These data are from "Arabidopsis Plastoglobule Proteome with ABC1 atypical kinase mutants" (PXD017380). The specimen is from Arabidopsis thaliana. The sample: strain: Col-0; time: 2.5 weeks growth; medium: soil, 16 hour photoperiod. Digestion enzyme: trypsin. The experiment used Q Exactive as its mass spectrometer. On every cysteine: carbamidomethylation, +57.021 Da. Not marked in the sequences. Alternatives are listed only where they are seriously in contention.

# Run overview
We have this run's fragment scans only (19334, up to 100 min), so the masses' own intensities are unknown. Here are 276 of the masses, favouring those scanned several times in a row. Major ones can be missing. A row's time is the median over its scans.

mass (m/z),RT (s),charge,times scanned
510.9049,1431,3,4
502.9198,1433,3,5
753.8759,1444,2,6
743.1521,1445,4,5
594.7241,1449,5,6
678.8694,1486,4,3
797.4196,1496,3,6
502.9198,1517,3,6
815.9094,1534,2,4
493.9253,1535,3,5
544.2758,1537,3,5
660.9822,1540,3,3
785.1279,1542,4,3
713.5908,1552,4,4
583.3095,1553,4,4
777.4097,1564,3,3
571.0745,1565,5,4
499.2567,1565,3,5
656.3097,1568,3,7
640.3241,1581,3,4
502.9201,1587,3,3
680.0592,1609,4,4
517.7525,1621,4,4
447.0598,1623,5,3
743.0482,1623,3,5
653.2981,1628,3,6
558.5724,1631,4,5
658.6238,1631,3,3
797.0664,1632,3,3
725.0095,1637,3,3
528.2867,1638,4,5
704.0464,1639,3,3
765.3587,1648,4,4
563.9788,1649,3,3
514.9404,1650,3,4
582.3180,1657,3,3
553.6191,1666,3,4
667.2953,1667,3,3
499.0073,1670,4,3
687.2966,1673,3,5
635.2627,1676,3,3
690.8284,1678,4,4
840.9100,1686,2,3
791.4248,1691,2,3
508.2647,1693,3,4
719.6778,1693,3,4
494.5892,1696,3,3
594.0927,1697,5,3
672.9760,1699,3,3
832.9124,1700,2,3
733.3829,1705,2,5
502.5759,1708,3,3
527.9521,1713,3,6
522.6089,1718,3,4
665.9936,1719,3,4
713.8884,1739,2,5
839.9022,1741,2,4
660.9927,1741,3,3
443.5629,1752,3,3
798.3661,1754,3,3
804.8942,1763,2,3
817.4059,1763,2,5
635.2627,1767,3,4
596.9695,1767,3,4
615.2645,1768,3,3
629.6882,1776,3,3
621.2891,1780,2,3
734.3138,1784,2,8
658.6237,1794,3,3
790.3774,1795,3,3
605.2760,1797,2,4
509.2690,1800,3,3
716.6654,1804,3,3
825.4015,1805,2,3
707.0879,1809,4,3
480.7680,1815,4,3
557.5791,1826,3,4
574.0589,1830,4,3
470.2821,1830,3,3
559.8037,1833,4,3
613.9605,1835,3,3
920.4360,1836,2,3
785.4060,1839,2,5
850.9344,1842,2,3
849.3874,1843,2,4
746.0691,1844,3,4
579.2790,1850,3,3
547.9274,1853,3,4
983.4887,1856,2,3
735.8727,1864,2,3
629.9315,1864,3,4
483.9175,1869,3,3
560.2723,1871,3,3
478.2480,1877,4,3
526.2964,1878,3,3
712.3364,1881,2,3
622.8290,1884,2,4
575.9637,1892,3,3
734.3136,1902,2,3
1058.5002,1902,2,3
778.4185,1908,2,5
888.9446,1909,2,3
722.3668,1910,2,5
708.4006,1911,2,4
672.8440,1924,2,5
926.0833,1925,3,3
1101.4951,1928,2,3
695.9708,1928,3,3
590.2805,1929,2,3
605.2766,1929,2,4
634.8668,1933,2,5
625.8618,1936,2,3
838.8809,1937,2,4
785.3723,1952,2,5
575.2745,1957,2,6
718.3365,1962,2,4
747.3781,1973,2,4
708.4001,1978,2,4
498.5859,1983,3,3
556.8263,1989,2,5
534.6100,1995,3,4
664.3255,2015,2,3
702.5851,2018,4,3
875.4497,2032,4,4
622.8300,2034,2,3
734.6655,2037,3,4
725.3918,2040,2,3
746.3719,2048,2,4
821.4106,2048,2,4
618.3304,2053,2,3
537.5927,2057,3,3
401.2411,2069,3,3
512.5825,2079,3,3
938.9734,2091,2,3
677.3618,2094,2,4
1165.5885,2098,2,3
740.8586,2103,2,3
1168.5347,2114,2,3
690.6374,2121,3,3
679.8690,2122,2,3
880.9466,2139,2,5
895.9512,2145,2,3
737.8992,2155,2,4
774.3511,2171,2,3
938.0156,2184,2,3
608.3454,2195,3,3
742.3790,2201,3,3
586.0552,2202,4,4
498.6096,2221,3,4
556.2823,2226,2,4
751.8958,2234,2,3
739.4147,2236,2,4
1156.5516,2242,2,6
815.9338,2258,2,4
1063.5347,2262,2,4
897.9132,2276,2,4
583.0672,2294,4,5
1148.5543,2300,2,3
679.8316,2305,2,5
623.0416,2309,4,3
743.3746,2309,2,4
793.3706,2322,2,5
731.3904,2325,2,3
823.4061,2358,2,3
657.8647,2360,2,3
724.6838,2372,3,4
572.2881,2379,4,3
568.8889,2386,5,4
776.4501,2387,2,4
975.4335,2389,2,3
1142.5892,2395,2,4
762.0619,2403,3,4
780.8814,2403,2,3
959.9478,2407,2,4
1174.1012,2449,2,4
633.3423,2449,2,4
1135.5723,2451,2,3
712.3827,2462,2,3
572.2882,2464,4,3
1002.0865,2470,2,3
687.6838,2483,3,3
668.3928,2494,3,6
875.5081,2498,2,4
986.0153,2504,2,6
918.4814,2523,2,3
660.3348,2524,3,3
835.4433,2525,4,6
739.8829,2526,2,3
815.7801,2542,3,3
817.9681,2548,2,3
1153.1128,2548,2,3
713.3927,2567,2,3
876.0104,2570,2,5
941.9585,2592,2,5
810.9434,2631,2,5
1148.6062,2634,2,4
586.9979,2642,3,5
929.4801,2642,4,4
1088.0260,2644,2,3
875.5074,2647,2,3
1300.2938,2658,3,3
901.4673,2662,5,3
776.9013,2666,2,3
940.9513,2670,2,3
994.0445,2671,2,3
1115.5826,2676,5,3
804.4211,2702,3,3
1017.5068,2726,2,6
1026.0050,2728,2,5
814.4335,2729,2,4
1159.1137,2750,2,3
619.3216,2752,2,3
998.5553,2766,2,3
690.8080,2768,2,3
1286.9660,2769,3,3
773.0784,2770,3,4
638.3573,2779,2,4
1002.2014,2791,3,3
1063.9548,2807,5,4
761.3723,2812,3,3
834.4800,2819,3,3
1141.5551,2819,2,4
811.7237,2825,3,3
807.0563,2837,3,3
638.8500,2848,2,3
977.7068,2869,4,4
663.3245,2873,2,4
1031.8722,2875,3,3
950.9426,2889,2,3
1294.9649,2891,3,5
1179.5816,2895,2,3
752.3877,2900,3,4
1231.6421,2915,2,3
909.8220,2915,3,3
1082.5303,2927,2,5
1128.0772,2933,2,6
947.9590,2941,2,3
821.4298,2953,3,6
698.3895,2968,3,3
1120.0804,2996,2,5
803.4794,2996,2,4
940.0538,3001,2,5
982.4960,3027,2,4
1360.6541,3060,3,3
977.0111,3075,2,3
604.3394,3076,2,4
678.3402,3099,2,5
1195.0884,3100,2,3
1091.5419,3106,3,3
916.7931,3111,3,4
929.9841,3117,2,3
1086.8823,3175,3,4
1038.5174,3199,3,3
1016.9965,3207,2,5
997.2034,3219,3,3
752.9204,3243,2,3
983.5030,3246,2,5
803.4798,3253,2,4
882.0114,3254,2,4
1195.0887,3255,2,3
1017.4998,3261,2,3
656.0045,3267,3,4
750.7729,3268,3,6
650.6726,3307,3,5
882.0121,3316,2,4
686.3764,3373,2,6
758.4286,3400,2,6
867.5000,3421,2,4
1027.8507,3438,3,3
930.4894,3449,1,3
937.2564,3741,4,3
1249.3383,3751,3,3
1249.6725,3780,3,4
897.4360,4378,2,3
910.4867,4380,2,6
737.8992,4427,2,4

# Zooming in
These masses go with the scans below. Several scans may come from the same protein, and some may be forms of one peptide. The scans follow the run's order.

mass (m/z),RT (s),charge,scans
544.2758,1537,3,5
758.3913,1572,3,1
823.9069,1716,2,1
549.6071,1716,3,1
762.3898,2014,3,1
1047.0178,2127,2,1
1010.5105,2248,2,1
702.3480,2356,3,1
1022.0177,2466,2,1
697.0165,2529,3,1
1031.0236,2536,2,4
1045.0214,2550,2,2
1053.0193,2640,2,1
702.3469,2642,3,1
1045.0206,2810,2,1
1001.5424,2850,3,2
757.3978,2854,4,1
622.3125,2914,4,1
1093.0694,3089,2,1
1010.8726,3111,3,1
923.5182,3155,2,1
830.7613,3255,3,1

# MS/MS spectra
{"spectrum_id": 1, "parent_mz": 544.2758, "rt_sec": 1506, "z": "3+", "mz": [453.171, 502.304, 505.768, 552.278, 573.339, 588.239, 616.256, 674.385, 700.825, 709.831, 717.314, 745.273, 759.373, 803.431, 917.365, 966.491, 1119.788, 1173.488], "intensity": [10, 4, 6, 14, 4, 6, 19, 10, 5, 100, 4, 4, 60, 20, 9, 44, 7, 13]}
Assignments: 502.304 -> y_4; 552.278 -> y_9^2+; 573.339 -> y_5; 674.385 -> y_6; 700.825 -> y_12-18^2+; 709.831 -> y_12^2+; 759.373 -> y_13^2+; 803.431 -> y_7; 966.491 -> y_8
Plausible peptides:
- IVGEEHYETAQQVK [confident]
Protein: ATP synthase subunit beta, chloroplastic (atpB, P19366)

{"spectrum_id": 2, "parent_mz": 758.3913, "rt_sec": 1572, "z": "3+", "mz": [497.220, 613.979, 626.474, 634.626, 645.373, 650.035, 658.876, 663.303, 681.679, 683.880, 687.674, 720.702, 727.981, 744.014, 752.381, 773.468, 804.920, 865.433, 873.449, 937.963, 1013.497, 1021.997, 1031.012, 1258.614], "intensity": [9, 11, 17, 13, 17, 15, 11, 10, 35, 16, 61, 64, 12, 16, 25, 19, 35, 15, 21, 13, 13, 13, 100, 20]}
Assignments: -
Plausible peptides: no reliable match

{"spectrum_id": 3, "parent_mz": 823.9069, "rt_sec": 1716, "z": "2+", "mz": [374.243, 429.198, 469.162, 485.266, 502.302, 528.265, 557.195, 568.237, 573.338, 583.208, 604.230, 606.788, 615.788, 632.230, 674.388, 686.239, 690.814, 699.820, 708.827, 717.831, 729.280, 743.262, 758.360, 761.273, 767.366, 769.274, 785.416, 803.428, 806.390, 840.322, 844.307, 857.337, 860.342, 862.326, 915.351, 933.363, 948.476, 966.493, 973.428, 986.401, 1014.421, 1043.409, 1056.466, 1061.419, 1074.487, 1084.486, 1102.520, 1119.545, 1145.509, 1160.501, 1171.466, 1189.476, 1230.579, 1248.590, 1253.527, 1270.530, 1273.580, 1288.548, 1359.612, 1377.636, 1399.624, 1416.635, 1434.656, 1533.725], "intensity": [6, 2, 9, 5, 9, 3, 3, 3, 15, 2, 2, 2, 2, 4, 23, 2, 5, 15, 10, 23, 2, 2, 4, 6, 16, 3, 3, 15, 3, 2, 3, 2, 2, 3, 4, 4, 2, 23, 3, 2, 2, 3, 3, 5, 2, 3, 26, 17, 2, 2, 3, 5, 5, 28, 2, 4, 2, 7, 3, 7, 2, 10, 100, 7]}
Against scan 1, this peptide measures about 15.99 Da heavier. Recurring here: scan 1's y_4, y_5, y_6, y_7 and y_8. Moved by the same mass, divided by the ion's charge: scan 1's y_12^2+ to 717.831, y_13^2+ to 767.366.
Assignments: 374.243 -> y_3; 502.302 -> y_4; 528.265 -> b_5; 573.338 -> y_5; 615.788 -> y_10-18^2+; 674.388 -> y_6; 708.827 -> y_12-18^2+; 717.831 -> y_12^2+; 758.360 -> y_13-18^2+; 767.366 -> y_13^2+; 785.416 -> y_7-18; 803.428 -> y_7; 948.476 -> y_8-18; 966.493 -> y_8; 973.428 -> b_8; 1056.466 -> b_9-18; 1074.487 -> b_9; 1102.520 -> y_9-17; 1119.545 -> y_9; 1145.509 -> b_10; 1230.579 -> y_10-18; 1248.590 -> y_10; 1273.580 -> b_11; 1359.612 -> y_11-18; 1377.636 -> y_11; 1416.635 -> y_12-18; 1434.656 -> y_12; 1533.725 -> y_13
Plausible peptides:
- IVGEEH[Oxidation]YETAQQVK [fairly confident]
Protein: ATP synthase subunit beta, chloroplastic (atpB, P19366)

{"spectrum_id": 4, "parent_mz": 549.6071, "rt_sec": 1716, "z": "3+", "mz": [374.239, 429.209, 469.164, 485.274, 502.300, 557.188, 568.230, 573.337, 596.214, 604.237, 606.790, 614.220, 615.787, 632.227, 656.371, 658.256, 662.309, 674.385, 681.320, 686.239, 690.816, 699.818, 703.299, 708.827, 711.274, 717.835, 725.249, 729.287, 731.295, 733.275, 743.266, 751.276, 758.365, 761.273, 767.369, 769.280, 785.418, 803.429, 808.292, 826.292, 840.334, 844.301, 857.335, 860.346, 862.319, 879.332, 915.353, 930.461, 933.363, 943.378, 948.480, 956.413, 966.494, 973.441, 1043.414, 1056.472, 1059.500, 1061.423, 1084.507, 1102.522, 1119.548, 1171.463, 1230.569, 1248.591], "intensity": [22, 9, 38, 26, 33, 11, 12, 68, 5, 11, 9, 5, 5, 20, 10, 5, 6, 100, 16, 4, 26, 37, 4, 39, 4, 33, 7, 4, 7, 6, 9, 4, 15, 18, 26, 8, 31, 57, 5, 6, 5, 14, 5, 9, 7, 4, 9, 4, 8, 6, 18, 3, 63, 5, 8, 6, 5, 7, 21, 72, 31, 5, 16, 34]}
The same neutral mass as scan 3, in a different charge state and at about the same time. Shared peaks include that scan's y_5, y_6, y_7, y_8, y_9, y_10, y_12^2+ and y_13^2+.
Assignments: 374.239 -> y_3; 429.209 -> internal-TAQQ; 485.274 -> y_4-17; 502.300 -> y_4; 573.337 -> y_5; 615.787 -> y_10-18^2+; 656.371 -> y_6-18; 674.385 -> y_6; 681.320 -> b_6; 708.827 -> y_12-18^2+; 717.835 -> y_12^2+; 758.365 -> y_13-18^2+; 767.369 -> y_13^2+; 785.418 -> y_7-18; 803.429 -> y_7; 948.480 -> y_8-18; 966.494 -> y_8; 1056.472 -> b_9-18; 1102.522 -> y_9-17; 1119.548 -> y_9; 1230.569 -> y_10-18; 1248.591 -> y_10
Plausible peptides:
- IVGEEH[Oxidation]YETAQQVK [fairly confident]
Protein: ATP synthase subunit beta, chloroplastic (atpB, P19366)

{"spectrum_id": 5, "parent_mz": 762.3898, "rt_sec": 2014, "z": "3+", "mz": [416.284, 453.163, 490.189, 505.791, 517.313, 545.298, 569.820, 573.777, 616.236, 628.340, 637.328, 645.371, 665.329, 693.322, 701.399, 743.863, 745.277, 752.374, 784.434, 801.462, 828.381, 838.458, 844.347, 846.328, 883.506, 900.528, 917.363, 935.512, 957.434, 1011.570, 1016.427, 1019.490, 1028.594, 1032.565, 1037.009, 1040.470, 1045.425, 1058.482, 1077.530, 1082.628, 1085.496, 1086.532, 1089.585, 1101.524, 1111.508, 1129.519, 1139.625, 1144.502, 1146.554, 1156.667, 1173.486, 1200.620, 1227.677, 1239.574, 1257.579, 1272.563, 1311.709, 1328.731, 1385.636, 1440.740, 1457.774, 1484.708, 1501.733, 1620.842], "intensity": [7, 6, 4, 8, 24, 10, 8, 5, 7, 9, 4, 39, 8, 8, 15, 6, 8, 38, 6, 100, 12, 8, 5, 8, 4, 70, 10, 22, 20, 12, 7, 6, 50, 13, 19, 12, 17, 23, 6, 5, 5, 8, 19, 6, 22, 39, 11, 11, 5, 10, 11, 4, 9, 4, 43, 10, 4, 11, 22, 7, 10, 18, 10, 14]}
Against scan 1, the neutral mass is about 654.34 Da heavier. Moved by the same mass, divided by the ion's charge: scan 1's y_5 to 1227.677 (y_10 here), y_6 to 1328.731 (y_11 here), y_7 to 1457.774 (y_12 here), y_8 to 1620.842 (y_13 here), y_12^2+ to 1037.009 (y_17^2+ here).
Assignments: 505.791 -> y_8-18^2+; 517.313 -> y_4; 569.820 -> y_9-18^2+; 628.340 -> y_5-17; 637.328 -> a_6; 645.371 -> y_5; 665.329 -> b_6; 693.322 -> b_12^2+; 784.434 -> y_6-17; 801.462 -> y_6; 883.506 -> y_7-17; 900.528 -> y_7; 957.434 -> b_8; 1011.570 -> y_8-17; 1028.594 -> y_8; 1037.009 -> y_17^2+; 1040.470 -> b_9-18; 1058.482 -> b_9; 1077.530 -> y_18-18^2+; 1086.532 -> y_18^2+; 1101.524 -> a_10; 1111.508 -> b_10-18; 1129.519 -> b_10; 1139.625 -> y_9-17; 1227.677 -> y_10; 1239.574 -> b_11-18; 1257.579 -> b_11; 1311.709 -> y_11-17; 1328.731 -> y_11; 1385.636 -> b_12; 1440.740 -> y_12-17; 1457.774 -> y_12; 1484.708 -> b_13; 1620.842 -> y_13
Plausible peptides:
- IVGEEHYETAQQVK[Formyl]QTLQR [fairly confident]
Protein: ATP synthase subunit beta, chloroplastic (atpB, P19366)

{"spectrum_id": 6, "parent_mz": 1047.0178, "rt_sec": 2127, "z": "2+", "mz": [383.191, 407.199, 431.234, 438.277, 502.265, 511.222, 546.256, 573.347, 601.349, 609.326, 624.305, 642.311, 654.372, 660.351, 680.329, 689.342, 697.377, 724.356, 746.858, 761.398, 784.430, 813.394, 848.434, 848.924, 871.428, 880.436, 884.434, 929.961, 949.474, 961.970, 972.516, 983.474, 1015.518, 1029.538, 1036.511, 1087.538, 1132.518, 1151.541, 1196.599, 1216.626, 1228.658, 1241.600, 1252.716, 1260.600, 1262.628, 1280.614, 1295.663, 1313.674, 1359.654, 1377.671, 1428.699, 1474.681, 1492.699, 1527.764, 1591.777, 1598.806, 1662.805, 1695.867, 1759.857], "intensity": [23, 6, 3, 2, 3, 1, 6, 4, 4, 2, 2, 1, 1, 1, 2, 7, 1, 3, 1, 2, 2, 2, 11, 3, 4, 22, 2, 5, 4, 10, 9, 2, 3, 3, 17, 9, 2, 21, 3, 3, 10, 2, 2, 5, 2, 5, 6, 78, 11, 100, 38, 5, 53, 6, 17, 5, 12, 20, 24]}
Assignments: 383.191 -> internal-PAVD; 431.234 -> b_4; 502.265 -> b_5; 609.326 -> internal-PAVDP[Oxidation]L; 624.305 -> y_11-17^2+; 660.351 -> y_5; 680.329 -> y_12-18^2+; 689.342 -> y_12^2+; 746.858 -> y_13^2+; 761.398 -> y_6; 784.430 -> y_7-64; 848.434 -> y_7; 871.428 -> y_16-18^2+; 880.436 -> y_16^2+; 929.961 -> y_17-64^2+; 949.474 -> y_8; 961.970 -> y_17^2+; 972.516 -> y_9-64; 1036.511 -> y_9; 1087.538 -> y_10-64; 1151.541 -> y_10; 1313.674 -> y_12-64; 1359.654 -> y_12-18; 1377.671 -> y_12; 1428.699 -> y_13-64; 1474.681 -> y_13-18; 1492.699 -> y_13; 1527.764 -> y_14-64; 1591.777 -> y_14; 1598.806 -> y_15-64; 1662.805 -> y_15; 1695.867 -> y_16-64; 1759.857 -> y_16
Plausible peptides:
- GIYPAVDP[Oxidation]LDSTSTM[Oxidation]LQPR [tentative]
Protein: ATP synthase subunit beta, chloroplastic (atpB, P19366), if the peptide is right

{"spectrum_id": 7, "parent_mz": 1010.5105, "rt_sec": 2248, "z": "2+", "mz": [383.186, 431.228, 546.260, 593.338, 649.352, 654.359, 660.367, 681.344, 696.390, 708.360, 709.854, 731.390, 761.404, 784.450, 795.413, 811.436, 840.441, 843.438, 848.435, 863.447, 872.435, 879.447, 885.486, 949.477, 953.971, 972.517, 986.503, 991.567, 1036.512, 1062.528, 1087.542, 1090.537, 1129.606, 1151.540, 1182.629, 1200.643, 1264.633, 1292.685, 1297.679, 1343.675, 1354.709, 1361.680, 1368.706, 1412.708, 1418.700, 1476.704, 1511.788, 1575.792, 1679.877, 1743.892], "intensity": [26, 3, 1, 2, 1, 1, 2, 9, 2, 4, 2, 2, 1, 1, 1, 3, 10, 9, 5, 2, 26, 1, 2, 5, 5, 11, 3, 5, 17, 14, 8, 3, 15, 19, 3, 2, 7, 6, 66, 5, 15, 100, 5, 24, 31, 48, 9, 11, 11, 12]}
Assignments: 431.228 -> internal-YPAV; 681.344 -> y_12^2+; 761.404 -> y_6; 840.441 -> y_16-64^2+; 848.435 -> y_7; 863.447 -> y_16-18^2+; 872.435 -> y_16^2+; 885.486 -> y_8-64; 949.477 -> y_8; 953.971 -> y_17^2+; 972.517 -> y_9-64; 1036.512 -> y_9; 1087.542 -> y_10-64; 1151.540 -> y_10; 1264.633 -> y_11; 1297.679 -> y_12-64; 1343.675 -> y_12-18; 1361.680 -> y_12; 1412.708 -> y_13-64; 1476.704 -> y_13; 1511.788 -> y_14-64; 1575.792 -> y_14; 1679.877 -> y_16-64; 1743.892 -> y_16
Plausible peptides:
- IYPAVDPLDSTSTM[Oxidation]LQPR [fairly confident]
- IYPAVDPLDSTSTMLQP[Oxidation]R [doubtful]
The fragments leave the site open.
Protein: ATP synthase subunit beta, chloroplastic (atpB, P19366)

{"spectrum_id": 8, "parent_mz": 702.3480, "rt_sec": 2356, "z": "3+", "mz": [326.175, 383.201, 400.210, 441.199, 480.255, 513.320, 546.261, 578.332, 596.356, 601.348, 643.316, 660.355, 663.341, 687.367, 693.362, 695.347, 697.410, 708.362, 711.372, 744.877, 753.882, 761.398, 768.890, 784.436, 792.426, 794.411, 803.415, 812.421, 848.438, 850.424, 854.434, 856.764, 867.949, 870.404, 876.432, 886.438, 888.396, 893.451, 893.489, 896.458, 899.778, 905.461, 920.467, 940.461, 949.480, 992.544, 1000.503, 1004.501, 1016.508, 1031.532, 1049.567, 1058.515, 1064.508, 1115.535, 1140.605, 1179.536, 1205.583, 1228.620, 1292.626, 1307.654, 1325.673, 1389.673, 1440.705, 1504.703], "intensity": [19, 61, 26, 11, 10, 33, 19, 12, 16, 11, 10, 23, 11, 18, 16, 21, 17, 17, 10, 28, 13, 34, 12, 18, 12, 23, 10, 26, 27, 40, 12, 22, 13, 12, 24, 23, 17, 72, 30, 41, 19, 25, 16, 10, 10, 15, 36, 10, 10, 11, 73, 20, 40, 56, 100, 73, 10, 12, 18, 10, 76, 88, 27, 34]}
Relative to scan 7, the neutral mass is about 85.02 Da heavier. The peaks in common include scan 7's y_6, y_7 and y_8.
Assignments: 326.175 -> internal-DPL; 383.201 -> y_3-17; 441.199 -> internal-DPLD; 513.320 -> y_4; 596.356 -> y_5-64; 601.348 -> b_6; 643.316 -> y_5-17; 660.355 -> y_5; 663.341 -> y_12-64^2+; 695.347 -> y_12^2+; 761.398 -> y_6; 784.436 -> y_7-64; 848.438 -> y_7; 854.434 -> y_16-64^2+; 886.438 -> y_16^2+; 949.480 -> y_8; 1064.508 -> y_9; 1115.535 -> y_10-64; 1179.536 -> y_10; 1228.620 -> y_11-64; 1292.626 -> y_11; 1325.673 -> y_12-64; 1389.673 -> y_12; 1440.705 -> y_13-64; 1504.703 -> y_13
Plausible peptides:
- GIYPAVDPLDS[Formyl]TSTM[Oxidation]LQPR [leaning]
- GIYPAVDPLDSTS[Formyl]TM[Oxidation]LQPR [doubtful]
The fragments leave the site open.
Protein: ATP synthase subunit beta, chloroplastic (atpB, P19366)

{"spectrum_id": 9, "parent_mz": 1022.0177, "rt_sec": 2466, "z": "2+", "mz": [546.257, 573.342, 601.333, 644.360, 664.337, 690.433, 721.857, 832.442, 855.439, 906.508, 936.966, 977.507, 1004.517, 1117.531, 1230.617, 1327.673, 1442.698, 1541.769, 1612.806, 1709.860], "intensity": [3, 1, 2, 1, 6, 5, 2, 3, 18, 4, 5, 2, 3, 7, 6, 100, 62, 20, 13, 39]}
Assignments: 573.342 -> a_6; 601.333 -> b_6; 644.360 -> y_5; 664.337 -> y_12^2+; 721.857 -> y_13^2+; 832.442 -> y_7; 855.439 -> y_16^2+; 936.966 -> y_17^2+; 1117.531 -> y_10; 1230.617 -> y_11; 1327.673 -> y_12; 1442.698 -> y_13; 1541.769 -> y_14; 1612.806 -> y_15; 1709.860 -> y_16
Plausible peptides:
- GIYPAVDPLD[Dehydrated]STSTMLQPR [tentative]
- GIYPAVDPLDS[Dehydrated]TSTMLQPR [doubtful]
- GIYPAVDPLDST[Dehydrated]STMLQPR [doubtful]
The fragments leave the site open.
Protein: ATP synthase subunit beta, chloroplastic (atpB, P19366)

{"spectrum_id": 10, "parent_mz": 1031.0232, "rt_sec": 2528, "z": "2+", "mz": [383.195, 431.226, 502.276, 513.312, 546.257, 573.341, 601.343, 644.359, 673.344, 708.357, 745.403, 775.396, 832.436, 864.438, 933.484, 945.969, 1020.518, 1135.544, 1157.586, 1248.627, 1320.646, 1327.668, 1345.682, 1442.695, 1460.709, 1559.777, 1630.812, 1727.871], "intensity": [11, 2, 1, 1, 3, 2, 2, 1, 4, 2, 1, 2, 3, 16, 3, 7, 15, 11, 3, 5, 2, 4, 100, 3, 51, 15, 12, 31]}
Assignments: 383.195 -> internal-PAVD; 431.226 -> b_4; 513.312 -> y_4; 644.359 -> y_5; 673.344 -> y_12^2+; 745.403 -> y_6; 832.436 -> y_7; 864.438 -> y_16^2+; 933.484 -> y_8; 945.969 -> y_17^2+; 1020.518 -> y_9; 1135.544 -> y_10; 1248.627 -> y_11; 1327.668 -> y_12-18; 1345.682 -> y_12; 1442.695 -> y_13-18; 1460.709 -> y_13; 1559.777 -> y_14; 1630.812 -> y_15; 1727.871 -> y_16
Plausible peptides:
- GIYPAVDPLDSTSTMLQPR [confident]
Protein: ATP synthase subunit beta, chloroplastic (atpB, P19366)

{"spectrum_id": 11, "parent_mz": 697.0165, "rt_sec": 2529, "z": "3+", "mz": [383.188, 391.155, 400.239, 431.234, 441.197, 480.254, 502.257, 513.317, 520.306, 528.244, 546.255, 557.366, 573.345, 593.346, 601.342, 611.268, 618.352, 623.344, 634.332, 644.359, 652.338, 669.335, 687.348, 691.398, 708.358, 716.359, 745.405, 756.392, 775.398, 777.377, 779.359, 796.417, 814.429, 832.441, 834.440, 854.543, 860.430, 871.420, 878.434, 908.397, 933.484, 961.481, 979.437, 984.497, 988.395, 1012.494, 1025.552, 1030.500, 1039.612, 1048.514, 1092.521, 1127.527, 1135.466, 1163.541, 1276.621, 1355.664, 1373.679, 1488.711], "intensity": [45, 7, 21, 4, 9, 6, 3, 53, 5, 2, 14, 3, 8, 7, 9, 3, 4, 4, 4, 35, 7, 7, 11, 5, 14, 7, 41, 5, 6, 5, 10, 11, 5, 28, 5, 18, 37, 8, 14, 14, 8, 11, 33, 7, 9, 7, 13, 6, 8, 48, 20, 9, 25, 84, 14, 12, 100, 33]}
Assignments: 431.234 -> b_4; 441.197 -> internal-DPLD; 513.317 -> y_4; 573.345 -> a_6; 601.342 -> b_6; 644.359 -> y_5; 687.348 -> y_12^2+; 716.359 -> b_7; 745.405 -> y_6; 814.429 -> y_7-18; 832.441 -> y_7; 878.434 -> y_16^2+; 933.484 -> y_8; 1030.500 -> y_9-18; 1048.514 -> y_9; 1163.541 -> y_10; 1276.621 -> y_11; 1355.664 -> y_12-18; 1373.679 -> y_12; 1488.711 -> y_13
Plausible peptides:
- GIYPAVDPLDS[Formyl]TSTMLQPR [tentative]
- GIYPAVDPLDST[Formyl]STMLQPR [doubtful]
- GIYPAVDPLDSTS[Formyl]TMLQPR [doubtful]
The fragments leave the site open.
Protein: ATP synthase subunit beta, chloroplastic (atpB, P19366)

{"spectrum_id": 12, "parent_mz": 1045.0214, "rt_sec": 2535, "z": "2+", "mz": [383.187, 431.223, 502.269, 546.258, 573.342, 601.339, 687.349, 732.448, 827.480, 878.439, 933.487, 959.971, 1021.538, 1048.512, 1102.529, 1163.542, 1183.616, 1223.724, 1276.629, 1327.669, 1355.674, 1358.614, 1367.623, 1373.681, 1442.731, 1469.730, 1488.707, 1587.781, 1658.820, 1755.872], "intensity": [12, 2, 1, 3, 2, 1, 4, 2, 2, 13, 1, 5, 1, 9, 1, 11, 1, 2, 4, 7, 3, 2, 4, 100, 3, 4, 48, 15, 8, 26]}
Compared with scan 10, the neutral mass is about 28.00 Da heavier. Recurring here: scan 10's y_8. Moved by the same mass, divided by the ion's charge: that scan's y_9 to 1048.512, y_10 to 1163.542, y_11 to 1276.629, y_12 to 1373.681, y_12^2+ to 687.349.
Assignments: 502.269 -> b_5; 573.342 -> a_6; 601.339 -> b_6; 687.349 -> y_12^2+; 878.439 -> y_16^2+; 933.487 -> y_8; 959.971 -> y_17^2+; 1048.512 -> y_9; 1163.542 -> y_10; 1276.629 -> y_11; 1355.674 -> y_12-18; 1373.681 -> y_12; 1488.707 -> y_13; 1587.781 -> y_14; 1658.820 -> y_15; 1755.872 -> y_16
Plausible peptides:
- GIYPAVDPLDS[Formyl]TSTMLQPR [leaning]
Protein: ATP synthase subunit beta, chloroplastic (atpB, P19366), if the peptide is right

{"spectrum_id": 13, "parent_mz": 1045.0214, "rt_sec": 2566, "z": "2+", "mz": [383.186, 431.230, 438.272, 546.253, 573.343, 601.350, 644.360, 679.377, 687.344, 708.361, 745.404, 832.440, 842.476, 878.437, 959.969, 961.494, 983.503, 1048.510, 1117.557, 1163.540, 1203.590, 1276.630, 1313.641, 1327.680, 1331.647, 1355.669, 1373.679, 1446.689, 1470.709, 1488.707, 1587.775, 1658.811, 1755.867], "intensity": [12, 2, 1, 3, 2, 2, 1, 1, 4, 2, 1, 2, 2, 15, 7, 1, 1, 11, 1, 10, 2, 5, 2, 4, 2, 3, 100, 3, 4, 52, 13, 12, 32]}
Against scan 10, this peptide measures about 28.00 Da heavier. Shared peaks include scan 10's b_4, y_5, y_6 and y_7. Moved by the same mass, divided by the ion's charge: scan 10's y_9 to 1048.510, y_10 to 1163.540, y_11 to 1276.630, y_12 to 1373.679, y_12^2+ to 687.344.
Assignments: 431.230 -> b_4; 644.360 -> y_5; 687.344 -> y_12^2+; 745.404 -> y_6; 832.440 -> y_7; 878.437 -> y_16^2+; 959.969 -> y_17^2+; 1048.510 -> y_9; 1163.540 -> y_10; 1276.630 -> y_11; 1355.669 -> y_12-18; 1373.679 -> y_12; 1470.709 -> y_13-18; 1488.707 -> y_13; 1587.775 -> y_14; 1658.811 -> y_15; 1755.867 -> y_16
Plausible peptides:
- GIYPAVDPLDST[Formyl]STMLQPR [tentative]
- GIYPAVDPLDS[Formyl]TSTMLQPR [doubtful]
- GIYPAVDPLDSTS[Formyl]TMLQPR [doubtful]
The fragments leave the site open.
Protein: ATP synthase subunit beta, chloroplastic (atpB, P19366)

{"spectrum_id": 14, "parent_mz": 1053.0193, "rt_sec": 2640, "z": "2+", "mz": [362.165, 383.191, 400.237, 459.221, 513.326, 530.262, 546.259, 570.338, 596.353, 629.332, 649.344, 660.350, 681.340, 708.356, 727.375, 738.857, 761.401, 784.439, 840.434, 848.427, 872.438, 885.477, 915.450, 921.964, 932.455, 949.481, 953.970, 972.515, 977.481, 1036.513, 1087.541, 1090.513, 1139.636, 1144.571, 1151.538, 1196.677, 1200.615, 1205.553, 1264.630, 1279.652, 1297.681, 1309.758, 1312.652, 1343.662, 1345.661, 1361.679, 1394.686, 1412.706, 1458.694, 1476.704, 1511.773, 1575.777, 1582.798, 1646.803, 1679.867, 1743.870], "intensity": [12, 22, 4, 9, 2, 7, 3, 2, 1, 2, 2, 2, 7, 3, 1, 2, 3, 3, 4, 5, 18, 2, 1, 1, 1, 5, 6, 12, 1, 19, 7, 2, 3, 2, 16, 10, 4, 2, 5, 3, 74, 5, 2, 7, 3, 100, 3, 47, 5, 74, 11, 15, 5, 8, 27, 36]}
Relative to scan 7, the neutral mass is about 85.02 Da heavier. Recurring here: scan 7's y_11, y_12, y_12^2+, y_13, y_14, y_16, y_16^2+ and y_17^2+.
Assignments: 383.191 -> internal-PAVD; 400.237 -> y_3; 459.221 -> b_4; 530.262 -> b_5; 596.353 -> y_5-64; 629.332 -> b_6; 649.344 -> y_12-64^2+; 660.350 -> y_5; 681.340 -> y_12^2+; 738.857 -> y_13^2+; 761.401 -> y_6; 784.439 -> y_7-64; 840.434 -> y_16-64^2+; 848.427 -> y_7; 872.438 -> y_16^2+; 885.477 -> y_8-64; 921.964 -> y_17-64^2+; 932.455 -> y_8-17; 949.481 -> y_8; 953.970 -> y_17^2+; 972.515 -> y_9-64; 1036.513 -> y_9; 1087.541 -> y_10-64; 1151.538 -> y_10; 1264.630 -> y_11; 1297.681 -> y_12-64; 1343.662 -> y_12-18; 1361.679 -> y_12; 1412.706 -> y_13-64; 1458.694 -> y_13-18; 1476.704 -> y_13; 1511.773 -> y_14-64; 1575.777 -> y_14; 1646.803 -> y_15; 1679.867 -> y_16-64; 1743.870 -> y_16
Plausible peptides:
- [Formyl]-GIYPAVDPLDSTSTM[Oxidation]LQPR [fairly confident]
Protein: ATP synthase subunit beta, chloroplastic (atpB, P19366)

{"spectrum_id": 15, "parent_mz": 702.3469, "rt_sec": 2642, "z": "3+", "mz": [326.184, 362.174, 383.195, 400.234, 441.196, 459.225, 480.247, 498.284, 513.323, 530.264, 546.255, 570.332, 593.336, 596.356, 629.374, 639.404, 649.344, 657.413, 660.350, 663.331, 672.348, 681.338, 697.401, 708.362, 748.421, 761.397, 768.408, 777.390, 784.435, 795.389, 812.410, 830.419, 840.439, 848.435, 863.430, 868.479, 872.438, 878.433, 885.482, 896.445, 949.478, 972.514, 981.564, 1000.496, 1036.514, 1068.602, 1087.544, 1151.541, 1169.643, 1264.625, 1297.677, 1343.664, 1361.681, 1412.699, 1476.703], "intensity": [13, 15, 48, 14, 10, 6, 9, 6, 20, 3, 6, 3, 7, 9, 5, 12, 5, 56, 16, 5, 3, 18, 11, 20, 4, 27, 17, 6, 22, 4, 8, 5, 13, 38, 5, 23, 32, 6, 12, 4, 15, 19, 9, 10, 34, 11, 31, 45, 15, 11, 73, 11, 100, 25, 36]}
The same neutral mass as scan 14, at another charge and at about the same time. Shared peaks include that scan's y_8, y_9, y_10, y_11, y_12, y_12^2+, y_13 and y_16^2+.
Assignments: 362.174 -> b_3; 383.195 -> internal-PAVD; 400.234 -> y_3; 459.225 -> b_4; 480.247 -> internal-PAVDP; 513.323 -> y_4; 530.264 -> b_5; 593.336 -> internal-PAVDPL; 596.356 -> y_5-64; 649.344 -> y_12-64^2+; 660.350 -> y_5; 681.338 -> y_12^2+; 697.401 -> y_6-64; 761.397 -> y_6; 784.435 -> y_7-64; 830.419 -> y_7-18; 840.439 -> y_16-64^2+; 848.435 -> y_7; 863.430 -> y_16-18^2+; 872.438 -> y_16^2+; 885.482 -> y_8-64; 949.478 -> y_8; 972.514 -> y_9-64; 1036.514 -> y_9; 1087.544 -> y_10-64; 1151.541 -> y_10; 1264.625 -> y_11; 1297.677 -> y_12-64; 1343.664 -> y_12-18; 1361.681 -> y_12; 1412.699 -> y_13-64; 1476.703 -> y_13
Plausible peptides:
- [Formyl]-GIYPAVDPLDSTSTM[Oxidation]LQPR [leaning]
Protein: ATP synthase subunit beta, chloroplastic (atpB, P19366), if the peptide is right

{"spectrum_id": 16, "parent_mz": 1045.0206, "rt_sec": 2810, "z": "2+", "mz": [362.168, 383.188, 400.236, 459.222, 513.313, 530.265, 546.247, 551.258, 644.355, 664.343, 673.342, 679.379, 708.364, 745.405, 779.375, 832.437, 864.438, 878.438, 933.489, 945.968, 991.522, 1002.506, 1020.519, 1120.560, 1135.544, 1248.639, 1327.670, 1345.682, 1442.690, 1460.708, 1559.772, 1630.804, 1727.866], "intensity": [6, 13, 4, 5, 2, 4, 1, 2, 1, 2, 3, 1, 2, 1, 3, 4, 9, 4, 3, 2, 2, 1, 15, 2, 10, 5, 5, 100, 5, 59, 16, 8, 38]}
Relative to scan 14, this peptide measures about 16.00 Da lighter. The peaks in common include that scan's b_4, b_5 and y_3. Moved by the same mass: that scan's y_5 to 644.355, y_6 to 745.405, y_7 to 832.437, y_8 to 933.489, y_9 to 1020.519.
Assignments: 362.168 -> b_3; 400.236 -> y_3; 459.222 -> b_4; 513.313 -> y_4; 530.265 -> b_5; 644.355 -> y_5; 664.343 -> y_12-18^2+; 673.342 -> y_12^2+; 745.405 -> y_6; 832.437 -> y_7; 864.438 -> y_16^2+; 933.489 -> y_8; 945.968 -> y_17^2+; 1002.506 -> y_18^2+; 1020.519 -> y_9; 1135.544 -> y_10; 1248.639 -> y_11; 1327.670 -> y_12-18; 1345.682 -> y_12; 1442.690 -> y_13-18; 1460.708 -> y_13; 1559.772 -> y_14; 1630.804 -> y_15; 1727.866 -> y_16
Plausible peptides:
- [Formyl]-GIYPAVDPLDSTSTMLQPR [fairly confident]
Protein: ATP synthase subunit beta, chloroplastic (atpB, P19366)

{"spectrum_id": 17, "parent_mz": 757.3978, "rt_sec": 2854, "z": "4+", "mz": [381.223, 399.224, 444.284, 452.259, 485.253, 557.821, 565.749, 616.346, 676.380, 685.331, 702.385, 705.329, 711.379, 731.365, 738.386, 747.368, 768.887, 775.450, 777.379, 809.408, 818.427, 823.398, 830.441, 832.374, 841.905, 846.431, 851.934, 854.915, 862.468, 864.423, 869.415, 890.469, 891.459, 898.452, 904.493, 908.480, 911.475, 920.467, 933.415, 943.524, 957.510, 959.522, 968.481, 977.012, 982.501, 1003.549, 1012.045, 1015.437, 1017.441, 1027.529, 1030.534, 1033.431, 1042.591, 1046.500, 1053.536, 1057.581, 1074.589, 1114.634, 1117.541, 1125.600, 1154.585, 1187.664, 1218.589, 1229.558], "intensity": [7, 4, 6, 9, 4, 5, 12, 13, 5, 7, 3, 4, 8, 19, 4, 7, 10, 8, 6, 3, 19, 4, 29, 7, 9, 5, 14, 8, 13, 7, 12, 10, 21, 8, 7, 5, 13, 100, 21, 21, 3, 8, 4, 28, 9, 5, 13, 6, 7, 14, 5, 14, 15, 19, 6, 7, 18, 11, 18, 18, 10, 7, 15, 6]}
Assignments: 777.379 -> b_6; 823.398 -> b_21^3+; 854.915 -> y_15-18^2+; 862.468 -> a_7; 890.469 -> b_7; 920.467 -> y_16^2+; 959.522 -> y_8; 968.481 -> y_17-17^2+; 977.012 -> y_17^2+; 1003.549 -> b_8; 1074.589 -> b_9; 1125.600 -> y_20^2+; 1187.664 -> b_10
Plausible peptides:
- YKELQDIIAILGLDELSEEDRLTVAR with an aluminium ion in place of three protons (+23.958 Da) (unlocalised) [tentative]
Protein: ATP synthase subunit beta, chloroplastic (atpB, P19366), if the peptide is right

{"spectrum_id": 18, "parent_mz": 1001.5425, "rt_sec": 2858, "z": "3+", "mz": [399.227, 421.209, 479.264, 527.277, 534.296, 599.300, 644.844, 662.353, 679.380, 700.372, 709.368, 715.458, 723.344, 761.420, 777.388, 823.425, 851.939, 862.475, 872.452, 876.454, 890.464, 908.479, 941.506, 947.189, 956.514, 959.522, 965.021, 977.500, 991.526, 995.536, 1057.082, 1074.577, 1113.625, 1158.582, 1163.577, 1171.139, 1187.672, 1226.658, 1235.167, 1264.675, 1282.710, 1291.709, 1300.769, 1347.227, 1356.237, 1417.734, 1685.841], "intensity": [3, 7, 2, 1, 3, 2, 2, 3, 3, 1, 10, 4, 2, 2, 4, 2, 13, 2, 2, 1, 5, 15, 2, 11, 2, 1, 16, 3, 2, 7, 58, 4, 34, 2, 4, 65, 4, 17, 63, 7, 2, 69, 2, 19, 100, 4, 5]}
Assignments: 399.227 -> internal-LGLD; 421.209 -> b_3; 534.296 -> b_4; 644.844 -> y_11^2+; 662.353 -> b_5; 709.368 -> y_12^2+; 715.458 -> y_6; 777.388 -> b_6; 823.425 -> y_14^2+; 851.939 -> y_15^2+; 862.475 -> a_7; 872.452 -> b_7-18; 890.464 -> b_7; 908.479 -> y_16^2+; 947.189 -> y_25^3+; 956.514 -> y_17-17^2+; 959.522 -> y_8; 965.021 -> y_17^2+; 991.526 -> y_18-18^2+; 995.536 -> precursor-18^3+; 1057.082 -> y_19^2+; 1074.577 -> b_9; 1113.625 -> y_20^2+; 1158.582 -> y_10-17; 1171.139 -> y_21^2+; 1187.672 -> b_10; 1226.658 -> y_22-17^2+; 1235.167 -> y_22^2+; 1282.710 -> y_23-18^2+; 1291.709 -> y_23^2+; 1347.227 -> y_24-18^2+; 1356.237 -> y_24^2+; 1417.734 -> y_12; 1685.841 -> y_15-17
Plausible peptides:
- YKELQDIIAILGLDELSEEDRLTVAR [confident]
Protein: ATP synthase subunit beta, chloroplastic (atpB, P19366)

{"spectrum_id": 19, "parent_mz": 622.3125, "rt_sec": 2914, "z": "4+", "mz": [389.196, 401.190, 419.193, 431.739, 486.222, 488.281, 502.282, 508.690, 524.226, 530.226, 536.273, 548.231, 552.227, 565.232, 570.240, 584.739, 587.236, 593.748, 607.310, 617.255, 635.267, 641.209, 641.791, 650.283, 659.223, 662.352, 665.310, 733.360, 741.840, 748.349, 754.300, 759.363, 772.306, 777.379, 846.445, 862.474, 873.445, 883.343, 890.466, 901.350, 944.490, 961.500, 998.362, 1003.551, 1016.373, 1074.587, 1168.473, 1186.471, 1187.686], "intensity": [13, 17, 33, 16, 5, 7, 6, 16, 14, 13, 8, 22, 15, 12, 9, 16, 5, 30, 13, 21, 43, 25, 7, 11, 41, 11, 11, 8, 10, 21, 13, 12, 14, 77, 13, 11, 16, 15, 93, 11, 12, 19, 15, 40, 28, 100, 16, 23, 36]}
Against scan 18, this peptide measures about 516.38 Da lighter. Shared peaks include scan 18's b_5, b_6, b_7, b_9 and b_10. Shifted by that mass, divided by the ion's charge: scan 18's y_12 to 901.350 (y_7 here), y_14^2+ to 565.232 (y_9^2+ here), y_15^2+ to 593.748 (y_10^2+ here), y_16^2+ to 650.283 (y_11^2+ here).
Assignments: 389.196 -> b_6^2+; 419.193 -> y_3; 486.222 -> internal-ELQD; 502.282 -> b_8^2+; 508.690 -> y_8^2+; 530.226 -> y_4-18; 548.231 -> y_4; 565.232 -> y_9^2+; 584.739 -> y_10-18^2+; 593.748 -> y_10^2+; 617.255 -> y_5-18; 635.267 -> y_5; 650.283 -> y_11^2+; 662.352 -> b_5; 748.349 -> y_6; 759.363 -> b_6-18; 777.379 -> b_6; 862.474 -> a_7; 873.445 -> b_7-17; 883.343 -> y_7-18; 890.466 -> b_7; 901.350 -> y_7; 961.500 -> b_17-17^2+; 998.362 -> y_8-18; 1003.551 -> b_8; 1016.373 -> y_8; 1074.587 -> b_9; 1168.473 -> y_10-18; 1186.471 -> y_10; 1187.686 -> b_10
Plausible peptides:
- YKELQDIIAILGLDELSEEDR plus an aluminium ion in place of three protons (+23.958 Da), site not determined [fairly confident]
Protein: ATP synthase subunit beta, chloroplastic (atpB, P19366)

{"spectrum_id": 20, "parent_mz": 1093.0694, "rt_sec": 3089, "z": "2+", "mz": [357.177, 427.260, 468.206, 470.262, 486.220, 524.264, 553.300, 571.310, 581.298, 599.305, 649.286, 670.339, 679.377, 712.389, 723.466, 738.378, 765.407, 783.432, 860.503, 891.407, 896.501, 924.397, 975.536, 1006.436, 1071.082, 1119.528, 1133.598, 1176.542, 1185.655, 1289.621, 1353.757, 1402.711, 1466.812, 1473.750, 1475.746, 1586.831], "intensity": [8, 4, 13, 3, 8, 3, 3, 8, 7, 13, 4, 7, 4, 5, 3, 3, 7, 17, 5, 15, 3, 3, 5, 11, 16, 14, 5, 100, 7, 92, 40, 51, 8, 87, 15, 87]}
Assignments: 357.177 -> internal-LQD; 468.206 -> b_4-18; 470.262 -> internal-LQDI; 486.220 -> b_4; 571.310 -> a_5; 581.298 -> b_5-18; 599.305 -> b_5; 649.286 -> y_5; 712.389 -> b_6; 783.432 -> b_7; 891.407 -> y_7; 1006.436 -> y_8; 1119.528 -> y_9; 1176.542 -> y_10; 1289.621 -> y_11; 1402.711 -> y_12; 1473.750 -> y_13; 1586.831 -> y_14
Plausible peptides:
- ELQDIIAILGLDELSE[Methyl]EDR [doubtful]
- ELQDIIAILGLDELSEE[Methyl]DR [doubtful]
- ELQDIIAILGLDELSEED[Methyl]R [doubtful]
The fragments leave the site open.
Protein: ATP synthase subunit beta, chloroplastic (atpB, P19366), if the peptide is right

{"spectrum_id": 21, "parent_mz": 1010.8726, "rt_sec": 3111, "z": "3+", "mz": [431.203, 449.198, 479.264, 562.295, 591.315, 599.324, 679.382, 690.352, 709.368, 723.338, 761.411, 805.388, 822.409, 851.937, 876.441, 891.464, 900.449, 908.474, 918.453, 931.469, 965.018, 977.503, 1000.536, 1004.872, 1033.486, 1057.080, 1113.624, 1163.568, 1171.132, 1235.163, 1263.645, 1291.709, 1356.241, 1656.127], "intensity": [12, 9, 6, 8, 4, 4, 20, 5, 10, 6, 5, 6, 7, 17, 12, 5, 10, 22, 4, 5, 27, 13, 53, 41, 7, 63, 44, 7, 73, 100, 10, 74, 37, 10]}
Assignments: 449.198 -> b_3; 562.295 -> b_4; 599.324 -> b_10-18^2+; 690.352 -> b_5; 709.368 -> y_12^2+; 851.937 -> y_15^2+; 900.449 -> b_7-18; 908.474 -> y_16^2+; 918.453 -> b_7; 965.018 -> y_17^2+; 1000.536 -> y_18^2+; 1004.872 -> precursor-18^3+; 1057.080 -> y_19^2+; 1113.624 -> y_20^2+; 1171.132 -> y_21^2+; 1235.163 -> y_22^2+; 1291.709 -> y_23^2+; 1356.241 -> y_24^2+
Plausible peptides:
- YK[Formyl]ELQDIIAILGLDELSEEDRLTVAR [doubtful]
Protein: ATP synthase subunit beta, chloroplastic (atpB, P19366), if the peptide is right

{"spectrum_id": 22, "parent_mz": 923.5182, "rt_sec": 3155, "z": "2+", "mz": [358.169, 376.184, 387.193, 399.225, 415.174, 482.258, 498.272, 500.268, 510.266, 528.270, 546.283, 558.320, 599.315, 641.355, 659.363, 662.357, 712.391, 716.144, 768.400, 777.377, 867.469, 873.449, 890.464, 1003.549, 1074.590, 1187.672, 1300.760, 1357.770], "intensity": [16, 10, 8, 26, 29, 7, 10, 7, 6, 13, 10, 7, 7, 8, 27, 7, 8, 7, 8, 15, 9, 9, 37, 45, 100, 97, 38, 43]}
Compared with scan 18, the neutral mass is about 1156.58 Da lighter. The peaks in common include that scan's b_5, b_6, b_7, b_9 and b_10.
Assignments: 399.225 -> internal-LGLD; 528.270 -> y_5-18; 546.283 -> y_5; 641.355 -> y_6-18; 659.363 -> y_6; 662.357 -> b_5; 777.377 -> b_6; 873.449 -> b_7-17; 890.464 -> b_7; 1003.549 -> b_8; 1074.590 -> b_9; 1187.672 -> b_10; 1300.760 -> b_11; 1357.770 -> b_12
Plausible peptides:
- YKELQDIIAILGLDEL [confident]
Protein: ATP synthase subunit beta, chloroplastic (atpB, P19366)

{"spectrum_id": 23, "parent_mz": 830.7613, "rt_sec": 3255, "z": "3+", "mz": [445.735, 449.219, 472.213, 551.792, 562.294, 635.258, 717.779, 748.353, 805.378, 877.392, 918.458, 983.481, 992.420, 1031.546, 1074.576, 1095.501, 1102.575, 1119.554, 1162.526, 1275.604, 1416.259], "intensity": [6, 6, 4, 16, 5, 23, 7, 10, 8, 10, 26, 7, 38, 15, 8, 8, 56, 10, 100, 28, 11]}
Assignments: 551.792 -> b_9^2+; 562.294 -> b_4; 635.258 -> y_5; 748.353 -> y_6; 805.378 -> b_6; 877.392 -> y_7; 918.458 -> b_7; 992.420 -> y_8; 1031.546 -> b_8; 1102.575 -> b_9; 1162.526 -> y_10; 1275.604 -> y_11
Plausible peptides:
- [Formyl]-YKELQDIIAILGLDELSEEDR [leaning]
- YK[Formyl]ELQDIIAILGLDELSEEDR [doubtful]
The fragments leave the site open.
Protein: ATP synthase subunit beta, chloroplastic (atpB, P19366), if the peptide is right

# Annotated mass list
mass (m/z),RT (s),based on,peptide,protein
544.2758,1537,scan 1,IVGEEHYETAQQVK,atpB
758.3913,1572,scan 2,not assigned,-
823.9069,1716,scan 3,IVGEEH[Oxidation]YETAQQVK,atpB
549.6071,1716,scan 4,IVGEEH[Oxidation]YETAQQVK,atpB
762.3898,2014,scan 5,IVGEEHYETAQQVK[Formyl]QTLQR,atpB
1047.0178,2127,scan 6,GIYPAVDP[Oxidation]LDSTSTM[Oxidation]LQPR (uncertain),"atpB, if the peptide is right"
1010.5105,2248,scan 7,IYPAVDPLDSTSTM[Oxidation]LQPR (site uncertain),atpB
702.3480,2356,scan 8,GIYPAVDPLDS[Formyl]TSTM[Oxidation]LQPR (site uncertain),atpB
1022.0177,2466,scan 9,GIYPAVDPLD[Dehydrated]STSTMLQPR (site uncertain),atpB
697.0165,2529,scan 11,GIYPAVDPLDS[Formyl]TSTMLQPR (site uncertain),atpB
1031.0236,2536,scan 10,GIYPAVDPLDSTSTMLQPR,atpB
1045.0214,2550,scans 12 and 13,GIYPAVDPLDS[Formyl]TSTMLQPR (uncertain),"atpB, if the peptide is right"
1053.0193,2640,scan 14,[Formyl]-GIYPAVDPLDSTSTM[Oxidation]LQPR,atpB
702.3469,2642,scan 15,[Formyl]-GIYPAVDPLDSTSTM[Oxidation]LQPR (uncertain),"atpB, if the peptide is right"
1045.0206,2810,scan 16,[Formyl]-GIYPAVDPLDSTSTMLQPR,atpB
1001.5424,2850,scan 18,YKELQDIIAILGLDELSEEDRLTVAR,atpB
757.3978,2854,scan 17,YKELQDIIAILGLDELSEEDRLTVAR with an aluminium ion in place of three protons (+23.958 Da); the site is not settled (only a guess),"atpB, if the peptide is right"
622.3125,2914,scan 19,YKELQDIIAILGLDELSEEDR with an aluminium ion in place of three protons (+23.958 Da) (unlocalised),atpB
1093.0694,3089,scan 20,ELQDIIAILGLDELSE[Methyl]EDR (only a guess),"atpB, if the peptide is right"
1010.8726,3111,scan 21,YK[Formyl]ELQDIIAILGLDELSEEDRLTVAR (only a guess),"atpB, if the peptide is right"
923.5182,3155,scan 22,YKELQDIIAILGLDEL,atpB
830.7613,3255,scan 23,[Formyl]-YKELQDIIAILGLDELSEEDR (uncertain),"atpB, if the peptide is right"

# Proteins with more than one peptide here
- Scans 1, 3, 4, 5, 7, 8, 9, 10, 11, 13, 14, 16, 18, 19 and 22: 7 peptides of ATP synthase subunit beta, chloroplastic (atpB, P19366). These scans cover residues 360-423 of its 498 residues. Scans 6, 12, 15, 17, 20, 21 and 23 may belong here too.